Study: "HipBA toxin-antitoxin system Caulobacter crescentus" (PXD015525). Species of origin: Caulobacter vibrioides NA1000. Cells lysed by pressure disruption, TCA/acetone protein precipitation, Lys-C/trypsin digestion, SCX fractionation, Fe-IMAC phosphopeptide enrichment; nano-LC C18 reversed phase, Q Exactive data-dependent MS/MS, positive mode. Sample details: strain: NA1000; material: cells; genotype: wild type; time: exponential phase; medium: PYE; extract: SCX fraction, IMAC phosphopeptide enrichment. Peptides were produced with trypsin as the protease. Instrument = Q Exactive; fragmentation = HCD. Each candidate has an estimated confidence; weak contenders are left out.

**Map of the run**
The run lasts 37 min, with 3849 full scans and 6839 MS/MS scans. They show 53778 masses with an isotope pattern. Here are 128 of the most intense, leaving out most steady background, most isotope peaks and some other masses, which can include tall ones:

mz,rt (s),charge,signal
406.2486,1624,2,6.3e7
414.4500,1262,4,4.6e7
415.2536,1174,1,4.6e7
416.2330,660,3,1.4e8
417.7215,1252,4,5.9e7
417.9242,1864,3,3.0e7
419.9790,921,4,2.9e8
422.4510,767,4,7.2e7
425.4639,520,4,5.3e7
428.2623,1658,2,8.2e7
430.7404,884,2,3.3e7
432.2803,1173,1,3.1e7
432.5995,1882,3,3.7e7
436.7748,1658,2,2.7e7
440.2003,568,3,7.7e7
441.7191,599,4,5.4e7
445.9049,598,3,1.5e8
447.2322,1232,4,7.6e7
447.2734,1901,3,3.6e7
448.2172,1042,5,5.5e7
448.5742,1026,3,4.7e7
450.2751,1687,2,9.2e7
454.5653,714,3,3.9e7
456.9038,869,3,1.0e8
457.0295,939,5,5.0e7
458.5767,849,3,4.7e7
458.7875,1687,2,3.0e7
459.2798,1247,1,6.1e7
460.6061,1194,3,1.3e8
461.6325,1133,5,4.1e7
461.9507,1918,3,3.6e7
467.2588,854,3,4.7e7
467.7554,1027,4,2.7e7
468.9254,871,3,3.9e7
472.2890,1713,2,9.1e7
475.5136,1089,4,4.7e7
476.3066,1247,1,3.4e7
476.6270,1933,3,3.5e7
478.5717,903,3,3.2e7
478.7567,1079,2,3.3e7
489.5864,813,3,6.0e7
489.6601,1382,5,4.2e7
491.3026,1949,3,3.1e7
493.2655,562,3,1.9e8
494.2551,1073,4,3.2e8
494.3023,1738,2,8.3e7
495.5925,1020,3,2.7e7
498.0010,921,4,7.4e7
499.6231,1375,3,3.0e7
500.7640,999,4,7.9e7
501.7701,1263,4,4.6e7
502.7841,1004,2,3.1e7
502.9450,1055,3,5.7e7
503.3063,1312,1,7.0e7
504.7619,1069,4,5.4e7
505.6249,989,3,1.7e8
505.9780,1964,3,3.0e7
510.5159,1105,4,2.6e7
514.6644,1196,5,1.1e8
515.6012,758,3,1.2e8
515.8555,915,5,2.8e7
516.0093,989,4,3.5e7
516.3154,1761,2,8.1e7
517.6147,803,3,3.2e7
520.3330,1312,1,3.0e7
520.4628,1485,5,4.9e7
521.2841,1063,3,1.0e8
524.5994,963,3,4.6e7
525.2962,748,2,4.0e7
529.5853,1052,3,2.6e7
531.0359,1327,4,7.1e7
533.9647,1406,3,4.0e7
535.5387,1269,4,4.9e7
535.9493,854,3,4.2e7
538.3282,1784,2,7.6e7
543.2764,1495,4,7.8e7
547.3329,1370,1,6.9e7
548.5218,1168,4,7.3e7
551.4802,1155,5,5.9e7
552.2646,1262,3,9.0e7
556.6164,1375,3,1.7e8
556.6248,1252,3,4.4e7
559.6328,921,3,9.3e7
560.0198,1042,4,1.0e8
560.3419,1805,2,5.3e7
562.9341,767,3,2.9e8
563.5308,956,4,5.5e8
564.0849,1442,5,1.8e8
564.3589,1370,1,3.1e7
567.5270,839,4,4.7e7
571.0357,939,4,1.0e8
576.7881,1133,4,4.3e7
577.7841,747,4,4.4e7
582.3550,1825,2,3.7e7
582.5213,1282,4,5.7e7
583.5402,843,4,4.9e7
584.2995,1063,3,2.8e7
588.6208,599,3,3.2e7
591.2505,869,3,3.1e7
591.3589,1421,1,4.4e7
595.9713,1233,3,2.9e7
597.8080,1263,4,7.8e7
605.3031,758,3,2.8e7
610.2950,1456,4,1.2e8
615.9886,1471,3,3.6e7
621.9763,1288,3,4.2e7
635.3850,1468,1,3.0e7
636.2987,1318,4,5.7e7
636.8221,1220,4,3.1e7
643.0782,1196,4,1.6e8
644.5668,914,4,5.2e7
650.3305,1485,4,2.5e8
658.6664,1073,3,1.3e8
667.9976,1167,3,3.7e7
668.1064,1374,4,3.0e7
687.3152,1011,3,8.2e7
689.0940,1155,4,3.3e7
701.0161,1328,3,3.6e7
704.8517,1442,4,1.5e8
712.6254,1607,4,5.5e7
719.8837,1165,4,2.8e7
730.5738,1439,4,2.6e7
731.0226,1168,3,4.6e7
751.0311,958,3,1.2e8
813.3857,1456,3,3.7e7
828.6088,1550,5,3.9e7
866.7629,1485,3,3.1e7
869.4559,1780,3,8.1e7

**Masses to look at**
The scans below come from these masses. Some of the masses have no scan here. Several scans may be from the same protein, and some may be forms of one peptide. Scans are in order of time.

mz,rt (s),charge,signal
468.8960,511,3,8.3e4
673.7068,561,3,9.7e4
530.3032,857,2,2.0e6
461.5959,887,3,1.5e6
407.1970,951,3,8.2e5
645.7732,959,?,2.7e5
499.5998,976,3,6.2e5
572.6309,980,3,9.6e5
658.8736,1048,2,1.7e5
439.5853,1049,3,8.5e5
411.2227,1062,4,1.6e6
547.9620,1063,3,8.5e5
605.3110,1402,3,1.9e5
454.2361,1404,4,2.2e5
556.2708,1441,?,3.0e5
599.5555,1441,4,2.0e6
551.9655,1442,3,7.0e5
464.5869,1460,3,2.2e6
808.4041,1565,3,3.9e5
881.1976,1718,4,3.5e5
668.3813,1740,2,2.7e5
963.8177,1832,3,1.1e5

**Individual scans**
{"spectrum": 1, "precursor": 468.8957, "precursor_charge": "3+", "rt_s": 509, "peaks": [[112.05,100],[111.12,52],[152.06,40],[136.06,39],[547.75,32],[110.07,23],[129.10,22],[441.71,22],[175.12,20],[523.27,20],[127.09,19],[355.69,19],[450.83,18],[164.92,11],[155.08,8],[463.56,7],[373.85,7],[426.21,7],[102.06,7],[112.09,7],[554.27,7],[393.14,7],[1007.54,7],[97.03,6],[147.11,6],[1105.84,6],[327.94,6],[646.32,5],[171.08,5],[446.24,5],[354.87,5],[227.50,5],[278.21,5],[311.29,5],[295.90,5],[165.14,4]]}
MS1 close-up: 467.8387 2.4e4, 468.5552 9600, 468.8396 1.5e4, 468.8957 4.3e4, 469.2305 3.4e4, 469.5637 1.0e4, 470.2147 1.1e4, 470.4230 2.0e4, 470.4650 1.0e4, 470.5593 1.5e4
Ion assignments: none made
Candidate: unknown

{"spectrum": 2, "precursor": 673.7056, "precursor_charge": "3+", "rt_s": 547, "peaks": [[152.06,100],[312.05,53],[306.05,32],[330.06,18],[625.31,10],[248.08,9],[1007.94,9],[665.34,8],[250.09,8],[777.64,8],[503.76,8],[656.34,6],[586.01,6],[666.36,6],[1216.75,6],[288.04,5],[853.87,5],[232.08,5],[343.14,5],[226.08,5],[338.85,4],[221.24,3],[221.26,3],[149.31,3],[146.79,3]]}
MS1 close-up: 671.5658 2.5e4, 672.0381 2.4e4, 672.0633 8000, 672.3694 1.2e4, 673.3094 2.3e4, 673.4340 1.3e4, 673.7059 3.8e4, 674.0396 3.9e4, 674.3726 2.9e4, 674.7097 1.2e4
Ion assignments: none made
Candidate: unidentified

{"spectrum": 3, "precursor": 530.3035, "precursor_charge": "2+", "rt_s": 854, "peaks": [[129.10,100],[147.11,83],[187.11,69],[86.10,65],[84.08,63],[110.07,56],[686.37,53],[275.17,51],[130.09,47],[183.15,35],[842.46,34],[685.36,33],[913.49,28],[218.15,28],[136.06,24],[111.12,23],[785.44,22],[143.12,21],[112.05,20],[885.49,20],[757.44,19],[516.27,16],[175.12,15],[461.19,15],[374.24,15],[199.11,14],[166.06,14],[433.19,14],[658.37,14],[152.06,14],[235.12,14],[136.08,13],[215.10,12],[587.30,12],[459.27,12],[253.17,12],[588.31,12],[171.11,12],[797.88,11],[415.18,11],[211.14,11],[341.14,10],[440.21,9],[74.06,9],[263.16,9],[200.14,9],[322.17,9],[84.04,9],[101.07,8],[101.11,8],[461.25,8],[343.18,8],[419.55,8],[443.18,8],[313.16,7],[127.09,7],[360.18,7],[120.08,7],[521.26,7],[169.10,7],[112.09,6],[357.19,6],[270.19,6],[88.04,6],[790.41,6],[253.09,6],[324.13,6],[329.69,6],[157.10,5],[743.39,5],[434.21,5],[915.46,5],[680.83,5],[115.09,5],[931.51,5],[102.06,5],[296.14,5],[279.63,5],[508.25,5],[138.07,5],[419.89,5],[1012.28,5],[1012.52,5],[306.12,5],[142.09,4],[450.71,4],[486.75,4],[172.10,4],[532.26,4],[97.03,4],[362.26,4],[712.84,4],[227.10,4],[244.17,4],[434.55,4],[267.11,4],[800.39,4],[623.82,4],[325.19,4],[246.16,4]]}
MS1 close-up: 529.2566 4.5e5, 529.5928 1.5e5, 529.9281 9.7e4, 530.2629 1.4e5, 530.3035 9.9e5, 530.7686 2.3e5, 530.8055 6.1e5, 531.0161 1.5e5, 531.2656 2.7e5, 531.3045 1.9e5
Ion assignments: y1-H2O = 129.10, y1 = 147.11, imm L/I = 86.10, imm K-NH3 = 84.08, b6 = 686.37, y3 = 275.17, y1-NH3 = 130.09, b8 = 842.46, b9 = 913.49, y2 = 218.15, b7 = 785.44, a9 = 885.49, a7 = 757.44, y4 = 374.24, a6 = 658.37, b5 = 587.30, b2-NH3 = 253.17, y2-H2O = 200.14, imm E-H2O = 84.04, imm K = 101.11, imm R-NH3 = 112.09, b2 = 270.19, y8 = 790.41, imm E = 102.06
Candidate: LREGMVVGAK (99%)

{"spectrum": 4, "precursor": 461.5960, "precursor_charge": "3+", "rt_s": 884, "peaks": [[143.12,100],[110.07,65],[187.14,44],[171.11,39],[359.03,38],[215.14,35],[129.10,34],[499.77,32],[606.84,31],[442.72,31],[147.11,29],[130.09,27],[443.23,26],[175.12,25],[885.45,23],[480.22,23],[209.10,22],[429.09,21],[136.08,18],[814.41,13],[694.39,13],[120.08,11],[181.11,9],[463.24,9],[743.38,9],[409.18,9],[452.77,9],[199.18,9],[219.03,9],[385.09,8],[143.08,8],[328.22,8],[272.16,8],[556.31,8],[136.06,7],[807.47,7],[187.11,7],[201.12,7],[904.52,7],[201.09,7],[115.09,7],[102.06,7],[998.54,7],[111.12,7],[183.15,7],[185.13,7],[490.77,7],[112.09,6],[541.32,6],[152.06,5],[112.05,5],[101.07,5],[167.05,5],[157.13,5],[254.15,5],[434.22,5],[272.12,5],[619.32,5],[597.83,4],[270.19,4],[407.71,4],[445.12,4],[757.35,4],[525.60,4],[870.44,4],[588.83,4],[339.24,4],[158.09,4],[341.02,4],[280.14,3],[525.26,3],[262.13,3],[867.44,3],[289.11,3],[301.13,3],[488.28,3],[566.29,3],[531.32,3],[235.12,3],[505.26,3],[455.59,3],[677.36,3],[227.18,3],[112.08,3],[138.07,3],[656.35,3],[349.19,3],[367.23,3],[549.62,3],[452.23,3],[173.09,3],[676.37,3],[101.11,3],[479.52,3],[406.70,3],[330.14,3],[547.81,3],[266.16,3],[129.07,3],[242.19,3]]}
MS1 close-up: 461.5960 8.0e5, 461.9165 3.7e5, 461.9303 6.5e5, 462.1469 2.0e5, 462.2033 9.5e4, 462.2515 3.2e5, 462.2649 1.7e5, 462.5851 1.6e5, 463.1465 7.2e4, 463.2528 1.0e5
Ion assignments: a2 = 143.12, imm H = 110.07, int. TL-CO = 187.14, b2 = 171.11, int. TL = 215.14, y1-H2O = 129.10, y9²⁺ = 499.77, y11²⁺ = 606.84, y1 = 147.11, y1-NH3 = 130.09, y8²⁺ = 443.23, y8 = 885.45, y7 = 814.41, y6 = 743.38, int. LI-CO = 199.18, int. AA = 143.08, int. TLI = 328.22, b3 = 272.16, y10²⁺ = 556.31, int. VT = 201.12, int. AA-CO = 115.09, y9 = 998.54, int. IA = 185.13, y9-H2O²⁺ = 490.77, imm R-NH3 = 112.09, y4 = 541.32, int. IA-CO = 157.13, b3-H2O = 254.15, y8-H2O²⁺ = 434.22, y11-H2O²⁺ = 597.83, y7²⁺ = 407.71, y8-H2O = 867.44, prec-H2O³⁺ = 455.59, int. LI = 227.18, b4-H2O = 367.23, imm K = 101.11, y10-NH3²⁺ = 547.81, y2-H2O = 266.16
Candidate: AVTLIAASDRTHK (99%)
Likely interfering peptide: HAAEAPLYRVEK [z=3] - b2 = 209.10, b3 = 280.14, b4 = 409.18, b5 = 480.22, y4 = 531.32, y5 = 694.39, y6 = 807.47, y7 = 904.52

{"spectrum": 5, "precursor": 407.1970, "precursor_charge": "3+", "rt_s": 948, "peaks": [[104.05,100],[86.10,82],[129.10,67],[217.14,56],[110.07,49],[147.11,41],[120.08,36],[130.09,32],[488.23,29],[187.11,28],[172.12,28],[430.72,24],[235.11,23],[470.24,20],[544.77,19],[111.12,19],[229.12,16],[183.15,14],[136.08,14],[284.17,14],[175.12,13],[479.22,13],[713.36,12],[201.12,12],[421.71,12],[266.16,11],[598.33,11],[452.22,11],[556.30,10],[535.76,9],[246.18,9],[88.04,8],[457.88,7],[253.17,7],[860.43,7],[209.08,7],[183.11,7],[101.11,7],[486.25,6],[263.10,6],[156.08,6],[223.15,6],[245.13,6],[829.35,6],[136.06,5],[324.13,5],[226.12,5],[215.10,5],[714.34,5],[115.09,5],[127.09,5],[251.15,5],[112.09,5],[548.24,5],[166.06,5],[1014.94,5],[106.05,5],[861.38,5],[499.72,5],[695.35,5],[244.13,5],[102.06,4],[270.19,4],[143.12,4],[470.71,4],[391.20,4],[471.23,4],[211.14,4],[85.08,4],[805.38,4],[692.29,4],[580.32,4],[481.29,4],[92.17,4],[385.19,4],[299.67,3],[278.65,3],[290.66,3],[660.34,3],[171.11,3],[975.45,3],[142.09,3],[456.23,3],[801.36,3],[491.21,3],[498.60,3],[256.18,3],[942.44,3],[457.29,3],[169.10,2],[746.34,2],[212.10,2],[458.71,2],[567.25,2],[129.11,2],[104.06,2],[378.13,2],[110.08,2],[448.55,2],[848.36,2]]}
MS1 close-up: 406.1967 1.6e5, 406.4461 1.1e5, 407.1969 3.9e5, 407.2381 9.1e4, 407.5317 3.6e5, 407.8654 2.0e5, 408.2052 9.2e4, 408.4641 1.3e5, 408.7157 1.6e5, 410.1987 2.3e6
Ion assignments: imm M = 104.05, imm L/I = 86.10, y1-H2O = 129.10, a2 = 217.14, imm H = 110.07, y1 = 147.11, imm F = 120.08, y1-NH3 = 130.09, y8²⁺ = 488.23, y7²⁺ = 430.72, y4 = 470.24, y9²⁺ = 544.77, int. LD = 229.12, y2 = 284.17, y8-H2O²⁺ = 479.22, y6 = 713.36, int. LD-CO = 201.12, y7-H2O²⁺ = 421.71, y2-H2O = 266.16, y5 = 598.33, y4-H2O = 452.22, y9-H2O²⁺ = 535.76, imm D = 88.04, y7 = 860.43, imm K = 101.11, int. DF = 263.10, b2 = 245.13, int. GEH = 324.13, y6-H2O = 695.35, int. DK = 244.13, imm E = 102.06, int. FDK = 391.20, y5-H2O = 580.32, y5²⁺ = 299.67, y5-H2O²⁺ = 290.66, y8 = 975.45, int. LDFD = 491.21, int. DFD = 378.13
Candidate: MLDFDKGEHK (99%)

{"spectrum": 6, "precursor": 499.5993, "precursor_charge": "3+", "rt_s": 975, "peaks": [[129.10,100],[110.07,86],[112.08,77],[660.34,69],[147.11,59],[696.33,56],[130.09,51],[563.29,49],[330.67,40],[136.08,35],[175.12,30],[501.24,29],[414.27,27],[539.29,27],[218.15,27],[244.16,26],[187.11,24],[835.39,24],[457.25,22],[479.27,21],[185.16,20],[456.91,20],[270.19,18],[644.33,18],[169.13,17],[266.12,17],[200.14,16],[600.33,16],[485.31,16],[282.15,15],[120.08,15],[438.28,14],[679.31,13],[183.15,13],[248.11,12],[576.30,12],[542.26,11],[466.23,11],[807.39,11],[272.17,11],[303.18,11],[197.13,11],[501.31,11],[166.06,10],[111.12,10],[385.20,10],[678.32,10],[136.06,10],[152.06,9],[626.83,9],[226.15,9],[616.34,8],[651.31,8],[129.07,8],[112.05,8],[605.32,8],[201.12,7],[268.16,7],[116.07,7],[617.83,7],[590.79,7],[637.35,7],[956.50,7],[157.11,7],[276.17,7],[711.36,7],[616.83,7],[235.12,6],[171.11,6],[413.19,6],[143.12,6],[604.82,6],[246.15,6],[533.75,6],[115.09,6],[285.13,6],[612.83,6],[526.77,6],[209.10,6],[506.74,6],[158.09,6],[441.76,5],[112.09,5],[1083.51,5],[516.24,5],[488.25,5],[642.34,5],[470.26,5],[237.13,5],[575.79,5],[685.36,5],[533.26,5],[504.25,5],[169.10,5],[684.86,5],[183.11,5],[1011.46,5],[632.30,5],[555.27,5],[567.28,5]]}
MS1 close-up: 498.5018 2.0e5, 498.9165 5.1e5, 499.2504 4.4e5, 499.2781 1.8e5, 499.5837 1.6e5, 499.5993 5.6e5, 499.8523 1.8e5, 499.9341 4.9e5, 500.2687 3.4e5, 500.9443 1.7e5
Ion assignments: y1-H2O = 129.10, imm H = 110.07, y1 = 147.11, y1-NH3 = 130.09, y4 = 414.27, y2 = 218.15, y12³⁺ isotope = 457.25, y12³⁺ = 456.91, b3 = 266.12, y2-H2O = 200.14, y6 = 600.33, y5 = 485.31, imm F = 120.08, b3-H2O = 248.11, b10²⁺ = 542.26, b7²⁺ = 385.20, y11²⁺ = 616.34, b2 = 129.07, y2-NH3 = 201.12, int. APV = 268.16, b11²⁺ = 590.79, y9 = 956.50, y7-NH3 = 711.36, b4 = 413.19, b10-NH3²⁺ = 533.75, b9²⁺ = 506.74, b10 = 1083.51, y12²⁺ isotope = 685.36, b10-H2O²⁺ = 533.26, y12²⁺ = 684.86
Candidate: GAHFKLDQDAPVAK (99%)

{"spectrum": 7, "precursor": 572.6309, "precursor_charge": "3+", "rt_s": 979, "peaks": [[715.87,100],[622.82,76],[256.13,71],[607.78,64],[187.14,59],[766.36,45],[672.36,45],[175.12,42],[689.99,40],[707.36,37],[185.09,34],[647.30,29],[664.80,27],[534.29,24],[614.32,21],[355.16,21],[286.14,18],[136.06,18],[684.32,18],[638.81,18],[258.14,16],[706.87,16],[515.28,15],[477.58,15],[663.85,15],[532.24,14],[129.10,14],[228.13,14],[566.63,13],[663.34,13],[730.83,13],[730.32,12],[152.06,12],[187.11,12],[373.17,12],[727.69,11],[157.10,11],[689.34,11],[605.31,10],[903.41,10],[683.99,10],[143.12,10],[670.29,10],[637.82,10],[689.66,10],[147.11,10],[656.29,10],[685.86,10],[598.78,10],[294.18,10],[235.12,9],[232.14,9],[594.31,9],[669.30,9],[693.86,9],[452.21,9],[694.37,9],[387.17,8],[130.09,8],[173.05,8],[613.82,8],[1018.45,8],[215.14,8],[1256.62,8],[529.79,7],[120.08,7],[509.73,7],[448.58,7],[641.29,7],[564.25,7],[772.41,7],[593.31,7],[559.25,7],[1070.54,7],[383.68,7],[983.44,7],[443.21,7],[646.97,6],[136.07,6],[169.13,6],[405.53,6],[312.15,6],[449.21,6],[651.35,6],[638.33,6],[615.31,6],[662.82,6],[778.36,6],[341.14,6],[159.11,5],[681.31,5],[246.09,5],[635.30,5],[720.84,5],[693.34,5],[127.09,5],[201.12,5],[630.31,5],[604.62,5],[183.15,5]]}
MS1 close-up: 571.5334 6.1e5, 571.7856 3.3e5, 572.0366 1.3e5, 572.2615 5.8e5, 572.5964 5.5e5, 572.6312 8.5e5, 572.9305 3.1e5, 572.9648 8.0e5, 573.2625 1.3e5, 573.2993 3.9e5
Ion assignments: y12²⁺ = 715.87, y10²⁺ = 622.82, y11²⁺ = 672.36, y1 = 175.12, y12-NH3²⁺ = 707.36, y14³⁺ = 534.29, y10-NH3²⁺ = 614.32, b4-H2O = 355.16, b3 = 286.14, b13-H2O²⁺ = 684.32, a3 = 258.14, y12-H2O²⁺ = 706.87, y13³⁺ = 515.28, y12³⁺ = 477.58, y11-NH3²⁺ = 663.85, prec-H2O³⁺ = 566.63, b4 = 373.17, y9²⁺ = 594.31, b2 = 173.05, y10-H2O²⁺ = 613.82, y8²⁺ = 529.79, y13²⁺ = 772.41
Candidate: DGLSVGEQVRENTRR (99%)

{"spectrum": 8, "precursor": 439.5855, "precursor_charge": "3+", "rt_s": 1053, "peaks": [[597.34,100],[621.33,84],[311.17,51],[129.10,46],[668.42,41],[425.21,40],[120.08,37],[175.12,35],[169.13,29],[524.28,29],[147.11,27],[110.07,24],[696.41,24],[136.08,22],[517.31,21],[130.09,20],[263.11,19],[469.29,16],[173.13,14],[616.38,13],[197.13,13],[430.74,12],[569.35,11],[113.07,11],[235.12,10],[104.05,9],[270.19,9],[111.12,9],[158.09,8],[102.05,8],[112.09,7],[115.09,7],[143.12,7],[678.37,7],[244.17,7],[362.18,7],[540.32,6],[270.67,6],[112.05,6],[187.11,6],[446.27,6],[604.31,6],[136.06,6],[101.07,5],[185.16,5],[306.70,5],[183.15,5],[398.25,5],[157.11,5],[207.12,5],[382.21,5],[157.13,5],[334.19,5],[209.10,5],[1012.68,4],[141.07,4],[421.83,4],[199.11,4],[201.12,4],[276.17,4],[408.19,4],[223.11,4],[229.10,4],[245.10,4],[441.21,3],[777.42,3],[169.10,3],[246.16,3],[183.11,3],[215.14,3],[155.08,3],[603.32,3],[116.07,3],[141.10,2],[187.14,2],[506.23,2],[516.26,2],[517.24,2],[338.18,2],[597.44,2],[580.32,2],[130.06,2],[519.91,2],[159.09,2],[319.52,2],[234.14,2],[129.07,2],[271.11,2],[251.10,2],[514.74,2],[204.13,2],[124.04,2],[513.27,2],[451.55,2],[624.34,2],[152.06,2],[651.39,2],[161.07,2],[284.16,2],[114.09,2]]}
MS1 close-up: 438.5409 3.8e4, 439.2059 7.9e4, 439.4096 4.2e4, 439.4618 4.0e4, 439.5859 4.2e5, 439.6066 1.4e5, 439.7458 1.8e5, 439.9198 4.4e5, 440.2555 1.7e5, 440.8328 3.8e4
Ion assignments: b6 = 597.34, y5 = 621.33, y5²⁺ = 311.17, a7 = 668.42, y3 = 425.21, y1 = 175.12, int. VP-CO = 169.13, y4 = 524.28, b7 = 696.41, imm Y = 136.08, b4 = 469.29, int. VP = 197.13, a6 = 569.35, b2 = 270.19, y1-NH3 = 158.09, imm R-NH3 = 112.09, b5 = 540.32, b5²⁺ = 270.67, int. VS = 187.11, y5-NH3 = 604.31, imm Q = 101.07, b3 = 398.25, y1-H2O = 157.11, y3-NH3 = 408.19, int. SY-CO = 223.11, y7 = 777.42, int. VS-H2O = 169.10, y5-H2O = 603.32, y2 = 338.18, b6-NH3 = 580.32, int. AG = 129.07, int. SY = 251.10, int. PVS = 284.16
Candidate: RLQAAGVPVSYR (99%)

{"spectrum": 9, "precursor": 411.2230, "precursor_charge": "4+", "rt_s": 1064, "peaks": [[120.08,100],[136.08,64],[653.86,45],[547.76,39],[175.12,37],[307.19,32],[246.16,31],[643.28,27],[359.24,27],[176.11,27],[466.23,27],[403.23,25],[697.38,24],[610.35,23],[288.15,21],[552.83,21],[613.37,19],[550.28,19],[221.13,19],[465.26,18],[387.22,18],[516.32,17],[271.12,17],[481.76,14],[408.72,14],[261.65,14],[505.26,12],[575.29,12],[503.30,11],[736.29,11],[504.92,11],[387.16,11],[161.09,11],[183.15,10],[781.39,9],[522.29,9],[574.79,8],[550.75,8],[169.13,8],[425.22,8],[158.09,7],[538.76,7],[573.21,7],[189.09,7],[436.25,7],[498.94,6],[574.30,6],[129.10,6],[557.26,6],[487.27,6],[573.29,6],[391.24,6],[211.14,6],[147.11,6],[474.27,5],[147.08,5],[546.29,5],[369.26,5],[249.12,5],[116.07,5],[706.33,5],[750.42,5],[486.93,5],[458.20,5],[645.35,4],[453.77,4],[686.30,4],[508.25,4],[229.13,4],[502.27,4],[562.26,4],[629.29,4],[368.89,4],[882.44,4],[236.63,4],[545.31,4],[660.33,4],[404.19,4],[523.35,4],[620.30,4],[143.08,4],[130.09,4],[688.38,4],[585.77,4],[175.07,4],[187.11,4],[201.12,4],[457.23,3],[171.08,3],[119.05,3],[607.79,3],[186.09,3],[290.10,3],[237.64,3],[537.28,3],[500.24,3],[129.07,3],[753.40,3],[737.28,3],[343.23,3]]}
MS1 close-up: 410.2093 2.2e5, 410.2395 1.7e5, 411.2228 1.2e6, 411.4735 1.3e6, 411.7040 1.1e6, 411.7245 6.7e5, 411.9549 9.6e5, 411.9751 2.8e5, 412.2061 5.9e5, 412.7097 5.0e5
Ion assignments: imm F = 120.08, y11²⁺ = 653.86, y1 = 175.12, y5²⁺ = 307.19, y3 = 403.23, y12²⁺ = 697.38, y10²⁺ = 610.35, y9²⁺ = 552.83, y5 = 613.37, a2 = 221.13, y12³⁺ = 465.26, y4 = 516.32, y8²⁺ = 503.30, y1-NH3 = 158.09, y11³⁺ = 436.25, y13³⁺ = 498.94, b2 = 249.12, y6 = 750.42, y11-NH3²⁺ = 645.35, y7²⁺ = 453.77, y9³⁺ = 368.89, int. SSD = 290.10
Candidate: FTSSDVVRHPLVER (99%)
Likely interfering peptide: MRVYYDRDADLAR [z=4] - y2 = 246.16, b2 = 288.15, y3 = 359.24, b3 = 387.22, y4 = 474.27, y5 = 545.31, b4 = 550.28, y6 = 660.33

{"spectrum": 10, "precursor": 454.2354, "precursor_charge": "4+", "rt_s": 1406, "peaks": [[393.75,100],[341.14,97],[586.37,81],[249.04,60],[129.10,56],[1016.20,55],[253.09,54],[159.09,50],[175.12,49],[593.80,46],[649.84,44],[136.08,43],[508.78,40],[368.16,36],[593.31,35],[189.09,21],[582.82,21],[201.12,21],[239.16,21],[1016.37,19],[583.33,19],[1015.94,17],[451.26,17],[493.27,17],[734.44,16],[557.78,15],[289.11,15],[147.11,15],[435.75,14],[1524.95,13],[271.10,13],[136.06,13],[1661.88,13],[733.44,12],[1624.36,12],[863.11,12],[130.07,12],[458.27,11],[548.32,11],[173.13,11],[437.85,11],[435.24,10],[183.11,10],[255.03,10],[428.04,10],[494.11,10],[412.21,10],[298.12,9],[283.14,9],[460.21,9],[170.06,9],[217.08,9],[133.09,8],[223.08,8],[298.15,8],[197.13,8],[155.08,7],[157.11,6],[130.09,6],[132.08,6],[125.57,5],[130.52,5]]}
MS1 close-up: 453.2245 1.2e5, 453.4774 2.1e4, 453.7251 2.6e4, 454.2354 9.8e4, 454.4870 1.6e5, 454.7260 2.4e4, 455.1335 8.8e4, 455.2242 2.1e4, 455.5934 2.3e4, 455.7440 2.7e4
Ion assignments: y5 = 586.37, y1-H2O = 129.10, imm W = 159.09, y10²⁺ isotope = 593.80, y11²⁺ = 649.84, y10²⁺ = 593.31, b2 = 201.12, y8²⁺ = 493.27, y9²⁺ = 557.78, y1 = 147.11, y7²⁺ = 435.75, y6 = 733.44, a2 = 173.13, b2-H2O = 183.11, y1-NH3 = 130.09
Candidate: LSEWLAEDHFPSVRK (99%)

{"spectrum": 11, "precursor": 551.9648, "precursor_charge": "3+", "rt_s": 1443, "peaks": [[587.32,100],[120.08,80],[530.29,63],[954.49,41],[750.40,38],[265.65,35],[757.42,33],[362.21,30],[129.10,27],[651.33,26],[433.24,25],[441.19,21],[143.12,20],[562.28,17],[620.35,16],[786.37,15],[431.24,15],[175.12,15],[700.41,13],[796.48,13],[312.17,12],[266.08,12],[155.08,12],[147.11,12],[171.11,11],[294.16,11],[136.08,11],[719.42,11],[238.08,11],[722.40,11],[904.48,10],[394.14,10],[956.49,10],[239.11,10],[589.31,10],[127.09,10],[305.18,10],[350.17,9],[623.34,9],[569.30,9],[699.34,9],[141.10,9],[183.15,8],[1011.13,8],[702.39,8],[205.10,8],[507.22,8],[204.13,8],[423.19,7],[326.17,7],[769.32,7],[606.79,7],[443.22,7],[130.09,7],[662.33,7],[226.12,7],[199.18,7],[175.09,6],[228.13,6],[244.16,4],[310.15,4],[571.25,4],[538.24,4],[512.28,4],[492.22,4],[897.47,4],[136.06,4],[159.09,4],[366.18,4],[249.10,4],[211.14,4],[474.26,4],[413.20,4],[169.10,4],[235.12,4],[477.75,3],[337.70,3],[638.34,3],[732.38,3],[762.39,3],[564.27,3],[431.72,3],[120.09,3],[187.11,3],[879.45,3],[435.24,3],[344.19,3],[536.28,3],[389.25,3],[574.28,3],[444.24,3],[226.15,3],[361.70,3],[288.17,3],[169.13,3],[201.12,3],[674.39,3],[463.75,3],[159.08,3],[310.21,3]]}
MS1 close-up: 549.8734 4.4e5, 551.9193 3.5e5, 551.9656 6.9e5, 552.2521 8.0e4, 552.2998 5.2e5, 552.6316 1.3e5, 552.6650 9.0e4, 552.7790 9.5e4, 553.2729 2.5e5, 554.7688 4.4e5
Ion assignments: y7 = 587.32, imm F = 120.08, y6 = 530.29, b9 = 954.49, b7 = 750.40, y6²⁺ = 265.65, y9 = 757.42, y4 = 362.21, y1-H2O = 129.10, b6 = 651.33, y5 = 433.24, b4 = 441.19, int. GL-CO = 143.12, int. GP = 155.08, y1 = 147.11, int. GL = 171.11, y7²⁺ = 294.16, a7 = 722.40, y10 = 904.48, int. TH = 239.11, int. GP-CO = 127.09, y3 = 305.18, a6 = 623.34, int. PA-CO = 141.10, int. PL-CO = 183.15, int. FG = 205.10, y2 = 204.13, b6²⁺ = 326.17, y1-NH3 = 130.09, int. GPA = 226.12, a2 = 175.09, int. GLG = 228.13, int. ATH = 310.15, b5 = 538.24, y6-H2O = 512.28, b8 = 897.47, int. PL = 211.14, a4 = 413.20, int. PA = 169.10, int. HP = 235.12, b9²⁺ = 477.75, y2-NH3 = 187.11, y4-H2O = 344.19, y10-NH3²⁺ = 444.24, int. GT = 159.08, int. PLV = 310.21
Candidate: MATHPLVFGLGPAGTGK (99%)

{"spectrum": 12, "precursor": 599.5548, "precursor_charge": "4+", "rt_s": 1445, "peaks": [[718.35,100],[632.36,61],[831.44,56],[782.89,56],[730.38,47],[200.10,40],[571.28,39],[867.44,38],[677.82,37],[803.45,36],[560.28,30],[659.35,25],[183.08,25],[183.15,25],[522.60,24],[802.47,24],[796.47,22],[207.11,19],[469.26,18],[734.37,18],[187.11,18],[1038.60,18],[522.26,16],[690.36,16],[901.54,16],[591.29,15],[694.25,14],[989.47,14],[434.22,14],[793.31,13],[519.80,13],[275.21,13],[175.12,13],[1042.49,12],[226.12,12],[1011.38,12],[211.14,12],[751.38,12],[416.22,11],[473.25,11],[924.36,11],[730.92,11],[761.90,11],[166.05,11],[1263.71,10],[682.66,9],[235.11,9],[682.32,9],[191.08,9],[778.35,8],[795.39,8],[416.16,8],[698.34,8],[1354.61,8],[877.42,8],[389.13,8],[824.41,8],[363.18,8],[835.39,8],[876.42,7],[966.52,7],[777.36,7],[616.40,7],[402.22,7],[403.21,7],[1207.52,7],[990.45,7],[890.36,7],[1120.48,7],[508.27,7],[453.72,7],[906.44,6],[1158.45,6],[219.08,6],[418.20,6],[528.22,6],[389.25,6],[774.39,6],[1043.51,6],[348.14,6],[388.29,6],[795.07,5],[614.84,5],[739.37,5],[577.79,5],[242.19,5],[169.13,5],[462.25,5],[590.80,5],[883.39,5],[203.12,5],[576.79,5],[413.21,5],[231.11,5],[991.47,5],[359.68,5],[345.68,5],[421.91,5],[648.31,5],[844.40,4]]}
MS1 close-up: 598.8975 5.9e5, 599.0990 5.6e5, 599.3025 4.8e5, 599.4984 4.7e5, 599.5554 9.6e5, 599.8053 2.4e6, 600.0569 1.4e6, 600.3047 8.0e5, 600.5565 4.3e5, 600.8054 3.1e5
Ion assignments: b6 = 718.35, b7 = 831.44, y16²⁺ = 782.89, y8 = 730.38, y4-NH3²⁺ = 200.10, b5 = 571.28, y9 = 867.44, y14²⁺ = 677.82, y6 = 560.28, y7 = 659.35, int. LP-CO = 183.15, y16³⁺ isotope = 522.60, y15²⁺ = 734.37, int. VS = 187.11, y16³⁺ = 522.26, a6 = 690.36, y9²⁺ = 434.22, y1 = 175.12, int. LP = 211.14, y4 = 416.22, y5 = 473.25, int. SDDA = 389.13, b15-H2O²⁺ = 824.41, y10 = 966.52, y12²⁺ = 576.79, b6²⁺ = 359.68
Candidate: SRTPEFLPLSDDAVHAVSGPSGR (99%)

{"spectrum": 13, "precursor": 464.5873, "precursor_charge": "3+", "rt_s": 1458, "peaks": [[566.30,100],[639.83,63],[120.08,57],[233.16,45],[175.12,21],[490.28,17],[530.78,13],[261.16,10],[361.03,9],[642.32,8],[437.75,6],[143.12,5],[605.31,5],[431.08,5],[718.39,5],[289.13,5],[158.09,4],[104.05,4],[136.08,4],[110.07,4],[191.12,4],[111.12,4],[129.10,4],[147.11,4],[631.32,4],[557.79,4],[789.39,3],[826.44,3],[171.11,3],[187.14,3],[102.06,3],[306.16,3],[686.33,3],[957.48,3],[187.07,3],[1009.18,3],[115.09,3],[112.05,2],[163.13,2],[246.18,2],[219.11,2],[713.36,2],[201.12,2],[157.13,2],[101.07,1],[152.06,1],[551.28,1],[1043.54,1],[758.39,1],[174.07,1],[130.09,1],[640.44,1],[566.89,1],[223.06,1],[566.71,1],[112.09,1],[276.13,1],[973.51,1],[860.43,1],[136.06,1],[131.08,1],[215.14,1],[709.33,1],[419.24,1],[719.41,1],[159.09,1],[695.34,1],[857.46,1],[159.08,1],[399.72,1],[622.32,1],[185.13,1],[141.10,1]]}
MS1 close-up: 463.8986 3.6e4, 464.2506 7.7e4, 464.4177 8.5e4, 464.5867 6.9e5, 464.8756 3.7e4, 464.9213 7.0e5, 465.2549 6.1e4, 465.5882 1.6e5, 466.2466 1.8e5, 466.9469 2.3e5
Ion assignments: y10²⁺ = 566.30, y11²⁺ = 639.83, imm F = 120.08, a2 = 233.16, y1 = 175.12, y4 = 490.28, y9²⁺ = 530.78, b2 = 261.16, y7²⁺ = 437.75, y5 = 605.31, y6 = 718.39, y2-NH3 = 289.13, y1-NH3 = 158.09, imm M = 104.05, int. FA-CO = 191.12, y11-NH3²⁺ = 631.32, y10-NH3²⁺ = 557.79, imm E = 102.06, y2 = 306.16, int. GE = 187.07, int. FA = 219.11, int. AI-CO = 157.13, y9-NH3 = 1043.54, imm R-NH3 = 112.09, int. FAG = 276.13, b9 = 973.51, y3 = 419.24, int. GE-CO = 159.08, int. AI = 185.13
Candidate: IFAGERLDAIMR (99%)

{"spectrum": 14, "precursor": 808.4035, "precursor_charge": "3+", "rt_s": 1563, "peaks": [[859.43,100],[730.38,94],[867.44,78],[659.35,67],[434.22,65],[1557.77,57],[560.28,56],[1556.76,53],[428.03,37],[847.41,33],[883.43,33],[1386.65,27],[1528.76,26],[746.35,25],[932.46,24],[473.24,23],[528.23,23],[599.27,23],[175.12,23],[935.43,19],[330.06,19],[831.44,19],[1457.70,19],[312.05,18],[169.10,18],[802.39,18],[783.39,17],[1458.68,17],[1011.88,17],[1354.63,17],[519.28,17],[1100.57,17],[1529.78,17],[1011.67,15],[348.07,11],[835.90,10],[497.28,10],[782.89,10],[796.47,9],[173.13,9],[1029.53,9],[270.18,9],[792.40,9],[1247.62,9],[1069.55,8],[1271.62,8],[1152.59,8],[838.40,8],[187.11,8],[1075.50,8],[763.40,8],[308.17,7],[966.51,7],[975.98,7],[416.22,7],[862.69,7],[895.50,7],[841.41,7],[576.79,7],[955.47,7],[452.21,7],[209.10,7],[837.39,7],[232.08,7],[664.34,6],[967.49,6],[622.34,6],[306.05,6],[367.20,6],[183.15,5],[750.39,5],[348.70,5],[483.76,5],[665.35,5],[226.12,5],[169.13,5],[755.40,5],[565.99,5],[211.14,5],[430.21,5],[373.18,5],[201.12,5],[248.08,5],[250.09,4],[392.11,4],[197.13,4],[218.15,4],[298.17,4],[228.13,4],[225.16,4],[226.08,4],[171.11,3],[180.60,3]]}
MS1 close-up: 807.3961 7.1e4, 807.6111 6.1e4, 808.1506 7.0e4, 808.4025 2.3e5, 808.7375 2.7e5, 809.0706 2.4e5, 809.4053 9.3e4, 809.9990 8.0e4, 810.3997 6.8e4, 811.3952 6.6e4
Ion assignments: b7 = 859.43, y8 = 730.38, y9 = 867.44, y7 = 659.35, y9²⁺ = 434.22, b14 isotope = 1557.77, y6 = 560.28, b14 = 1556.76, b15²⁺ = 847.41, b12 = 1386.65, a14 = 1528.76, b6 = 746.35, b17²⁺ = 932.46, y5 = 473.24, int. PLSDD = 528.23, b5 = 599.27, y1 = 175.12, a7 = 831.44, b13 = 1457.70, int. VS-H2O = 169.10, prec-H2O³⁺ = 802.39, y16²⁺ isotope = 783.39, y14 = 1354.63, y11²⁺ = 519.28, y16²⁺ = 782.89, int. LS-CO = 173.13, b9 = 1069.55, b11 = 1271.62, y12 = 1152.59, b15-H2O²⁺ = 838.40, int. VS = 187.11, int. AVH = 308.17, y10 = 966.51, b18²⁺ = 975.98, y4 = 416.22, b7-H2O = 841.41, y12²⁺ = 576.79, int. HA = 209.10, int. LP-CO = 183.15, y10²⁺ = 483.76, int. LP = 211.14, b7²⁺ = 430.21, b3 = 373.18, int. LS = 201.12, int. PLS = 298.17
Candidate: SRT[Formyl]PEFLPLSDDAVHAVSGPSGR (25%) / [Formyl]-SRTPEFLPLSDDAVHAVSGPSGR (20%) / S[Formyl]RTPEFLPLSDDAVHAVSGPSGR (20%) / none of these (35%)
The doubt is over which residue is modified.

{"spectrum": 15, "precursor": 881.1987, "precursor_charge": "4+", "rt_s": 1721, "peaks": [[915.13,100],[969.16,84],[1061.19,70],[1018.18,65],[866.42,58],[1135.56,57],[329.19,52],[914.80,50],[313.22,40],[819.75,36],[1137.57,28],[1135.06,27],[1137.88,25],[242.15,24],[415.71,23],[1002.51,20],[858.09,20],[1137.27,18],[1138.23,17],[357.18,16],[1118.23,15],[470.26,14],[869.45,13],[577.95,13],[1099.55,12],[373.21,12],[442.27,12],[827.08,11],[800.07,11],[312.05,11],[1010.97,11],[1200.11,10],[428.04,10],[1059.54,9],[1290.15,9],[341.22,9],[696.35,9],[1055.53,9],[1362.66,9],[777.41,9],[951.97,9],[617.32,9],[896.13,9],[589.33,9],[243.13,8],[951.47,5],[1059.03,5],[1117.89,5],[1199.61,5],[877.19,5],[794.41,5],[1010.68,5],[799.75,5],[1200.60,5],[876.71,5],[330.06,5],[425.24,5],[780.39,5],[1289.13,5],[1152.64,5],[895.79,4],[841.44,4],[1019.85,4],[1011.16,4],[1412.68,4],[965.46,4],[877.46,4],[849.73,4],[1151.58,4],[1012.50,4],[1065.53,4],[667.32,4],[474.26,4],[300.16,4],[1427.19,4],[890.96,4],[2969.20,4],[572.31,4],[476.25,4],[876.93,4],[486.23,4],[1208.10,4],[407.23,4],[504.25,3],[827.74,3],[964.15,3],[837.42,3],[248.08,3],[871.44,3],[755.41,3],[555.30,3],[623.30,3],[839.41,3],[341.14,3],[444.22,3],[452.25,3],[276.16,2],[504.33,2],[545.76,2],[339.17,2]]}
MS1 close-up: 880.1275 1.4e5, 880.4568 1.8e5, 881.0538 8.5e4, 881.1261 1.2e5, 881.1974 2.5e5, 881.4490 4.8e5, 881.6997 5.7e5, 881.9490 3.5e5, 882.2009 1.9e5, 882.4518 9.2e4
Ion assignments: y26³⁺ isotope = 915.13, y27³⁺ = 969.16, y29³⁺ = 1061.19, y28³⁺ = 1018.18, y16²⁺ = 866.42, y3 = 329.19, y26³⁺ = 914.80, a4 = 313.22, y23³⁺ = 819.75, y7²⁺ = 415.71, y24³⁺ = 858.09, int. GGLE = 357.18, b5 = 470.26, y16³⁺ = 577.95, a5 = 442.27, b4 = 341.22, y12²⁺ = 696.35, y26-H2O²⁺ = 1362.66, b6 = 617.32, y25³⁺ isotope = 896.13, a6 = 589.33, int. LE = 243.13, y18²⁺ = 951.47, y31³⁺ = 1117.89, y22²⁺ = 1200.60, prec-H2O⁴⁺ = 876.71, b7 = 780.39, y25³⁺ = 895.79, b10 = 1065.53, int. GLE = 300.16, prec-NH3⁴⁺ = 876.93, b8 = 837.42, int. PGGE = 341.14, y4 = 444.22, b5-H2O = 452.25
Candidate: LGGLEFYGLDGQRITAVPGGEIYAVDTREDGPR (90%)

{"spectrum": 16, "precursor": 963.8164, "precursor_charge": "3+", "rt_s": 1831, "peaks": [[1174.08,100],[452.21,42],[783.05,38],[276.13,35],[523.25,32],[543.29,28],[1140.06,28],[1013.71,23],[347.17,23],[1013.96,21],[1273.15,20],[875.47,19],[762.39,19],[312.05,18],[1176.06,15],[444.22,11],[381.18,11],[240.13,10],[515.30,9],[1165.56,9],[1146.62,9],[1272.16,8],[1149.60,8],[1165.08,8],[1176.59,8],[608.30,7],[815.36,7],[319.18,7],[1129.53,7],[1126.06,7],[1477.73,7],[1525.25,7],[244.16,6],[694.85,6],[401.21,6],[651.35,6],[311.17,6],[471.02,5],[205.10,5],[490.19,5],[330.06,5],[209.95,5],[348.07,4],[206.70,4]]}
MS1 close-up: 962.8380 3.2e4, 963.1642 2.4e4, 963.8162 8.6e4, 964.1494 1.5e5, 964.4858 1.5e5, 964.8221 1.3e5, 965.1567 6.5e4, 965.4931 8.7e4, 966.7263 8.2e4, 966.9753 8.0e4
Ion assignments: y23²⁺ = 1174.08, b3 = 276.13, b6 = 543.29, b4 = 347.17, y7 = 875.47, y6 = 762.39, b5 = 444.22, int. AAP = 240.13, a6 = 515.30, y23-NH3²⁺ = 1165.56, y10 = 1146.62, y25²⁺ = 1272.16, y23-H2O²⁺ = 1165.08, a4 = 319.18, b2 = 205.10
Candidate: FGAAPVPPAIGGDSMGGNFSAIIAQEMKR (90%)

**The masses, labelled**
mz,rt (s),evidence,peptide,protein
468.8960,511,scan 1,no label,-
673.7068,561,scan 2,no label,-
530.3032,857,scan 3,LREGMVVGAK,rplE
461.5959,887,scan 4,AVTLIAASDRTHK,Myo-inositol-hexaphosphate 3-phosphohydrolase (A0A0H3C7P7)
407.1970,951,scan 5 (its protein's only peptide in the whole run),MLDFDKGEHK,Glutathione S-transferase (A0A0H3C8D0) (rests on one peptide)
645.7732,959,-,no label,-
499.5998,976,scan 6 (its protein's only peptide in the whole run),GAHFKLDQDAPVAK,CCNA_00833 (rests on one peptide)
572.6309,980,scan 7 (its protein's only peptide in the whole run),DGLSVGEQVRENTRR,DUF4440 domain-containing protein (A0A0H3C5Z6) (rests on one peptide)
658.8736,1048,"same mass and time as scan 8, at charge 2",RLQAAGVPVSYR,Acetyl esterase (A0A0H3C6L6)
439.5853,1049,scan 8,RLQAAGVPVSYR,Acetyl esterase (A0A0H3C6L6)
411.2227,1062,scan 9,FTSSDVVRHPLVER,phoH
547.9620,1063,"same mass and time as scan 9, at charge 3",FTSSDVVRHPLVER,phoH
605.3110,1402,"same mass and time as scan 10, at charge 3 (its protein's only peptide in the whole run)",LSEWLAEDHFPSVRK,Uncharacterized protein (A0A0H3C339) (rests on one peptide)
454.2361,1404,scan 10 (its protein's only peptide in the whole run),LSEWLAEDHFPSVRK,Uncharacterized protein (A0A0H3C339) (rests on one peptide)
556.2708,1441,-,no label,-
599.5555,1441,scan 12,SRTPEFLPLSDDAVHAVSGPSGR,phoH
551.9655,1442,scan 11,MATHPLVFGLGPAGTGK,phoH
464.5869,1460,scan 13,IFAGERLDAIMR,secA
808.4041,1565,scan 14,SRT[Formyl]PEFLPLSDDAVHAVSGPSGR (only a guess),"phoH, if the peptide is right"
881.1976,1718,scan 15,LGGLEFYGLDGQRITAVPGGEIYAVDTREDGPR,Myo-inositol-hexaphosphate 3-phosphohydrolase (A0A0H3C7P7)
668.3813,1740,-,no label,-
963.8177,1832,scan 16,FGAAPVPPAIGGDSMGGNFSAIIAQEMKR,Acetyl esterase (A0A0H3C6L6)

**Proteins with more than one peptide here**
- Scans 4 and 15: 2 peptides of Myo-inositol-hexaphosphate 3-phosphohydrolase (CCNA_01353, A0A0H3C7P7). These scans cover residues 65-97 and 427-439 of its 675 residues.
- Scans 8 and 16: 2 peptides of Acetyl esterase (CCNA_00810, A0A0H3C6L6). These scans cover residues 210-238 and 330-341 of its 380 residues.
- Scans 9, 11 and 12: 3 peptides of PhoH-like protein (phoH, A0A0H3C556). These scans cover residues 2-24, 116-132 and 286-299 of its 314 residues. Scan 14 may belong here too.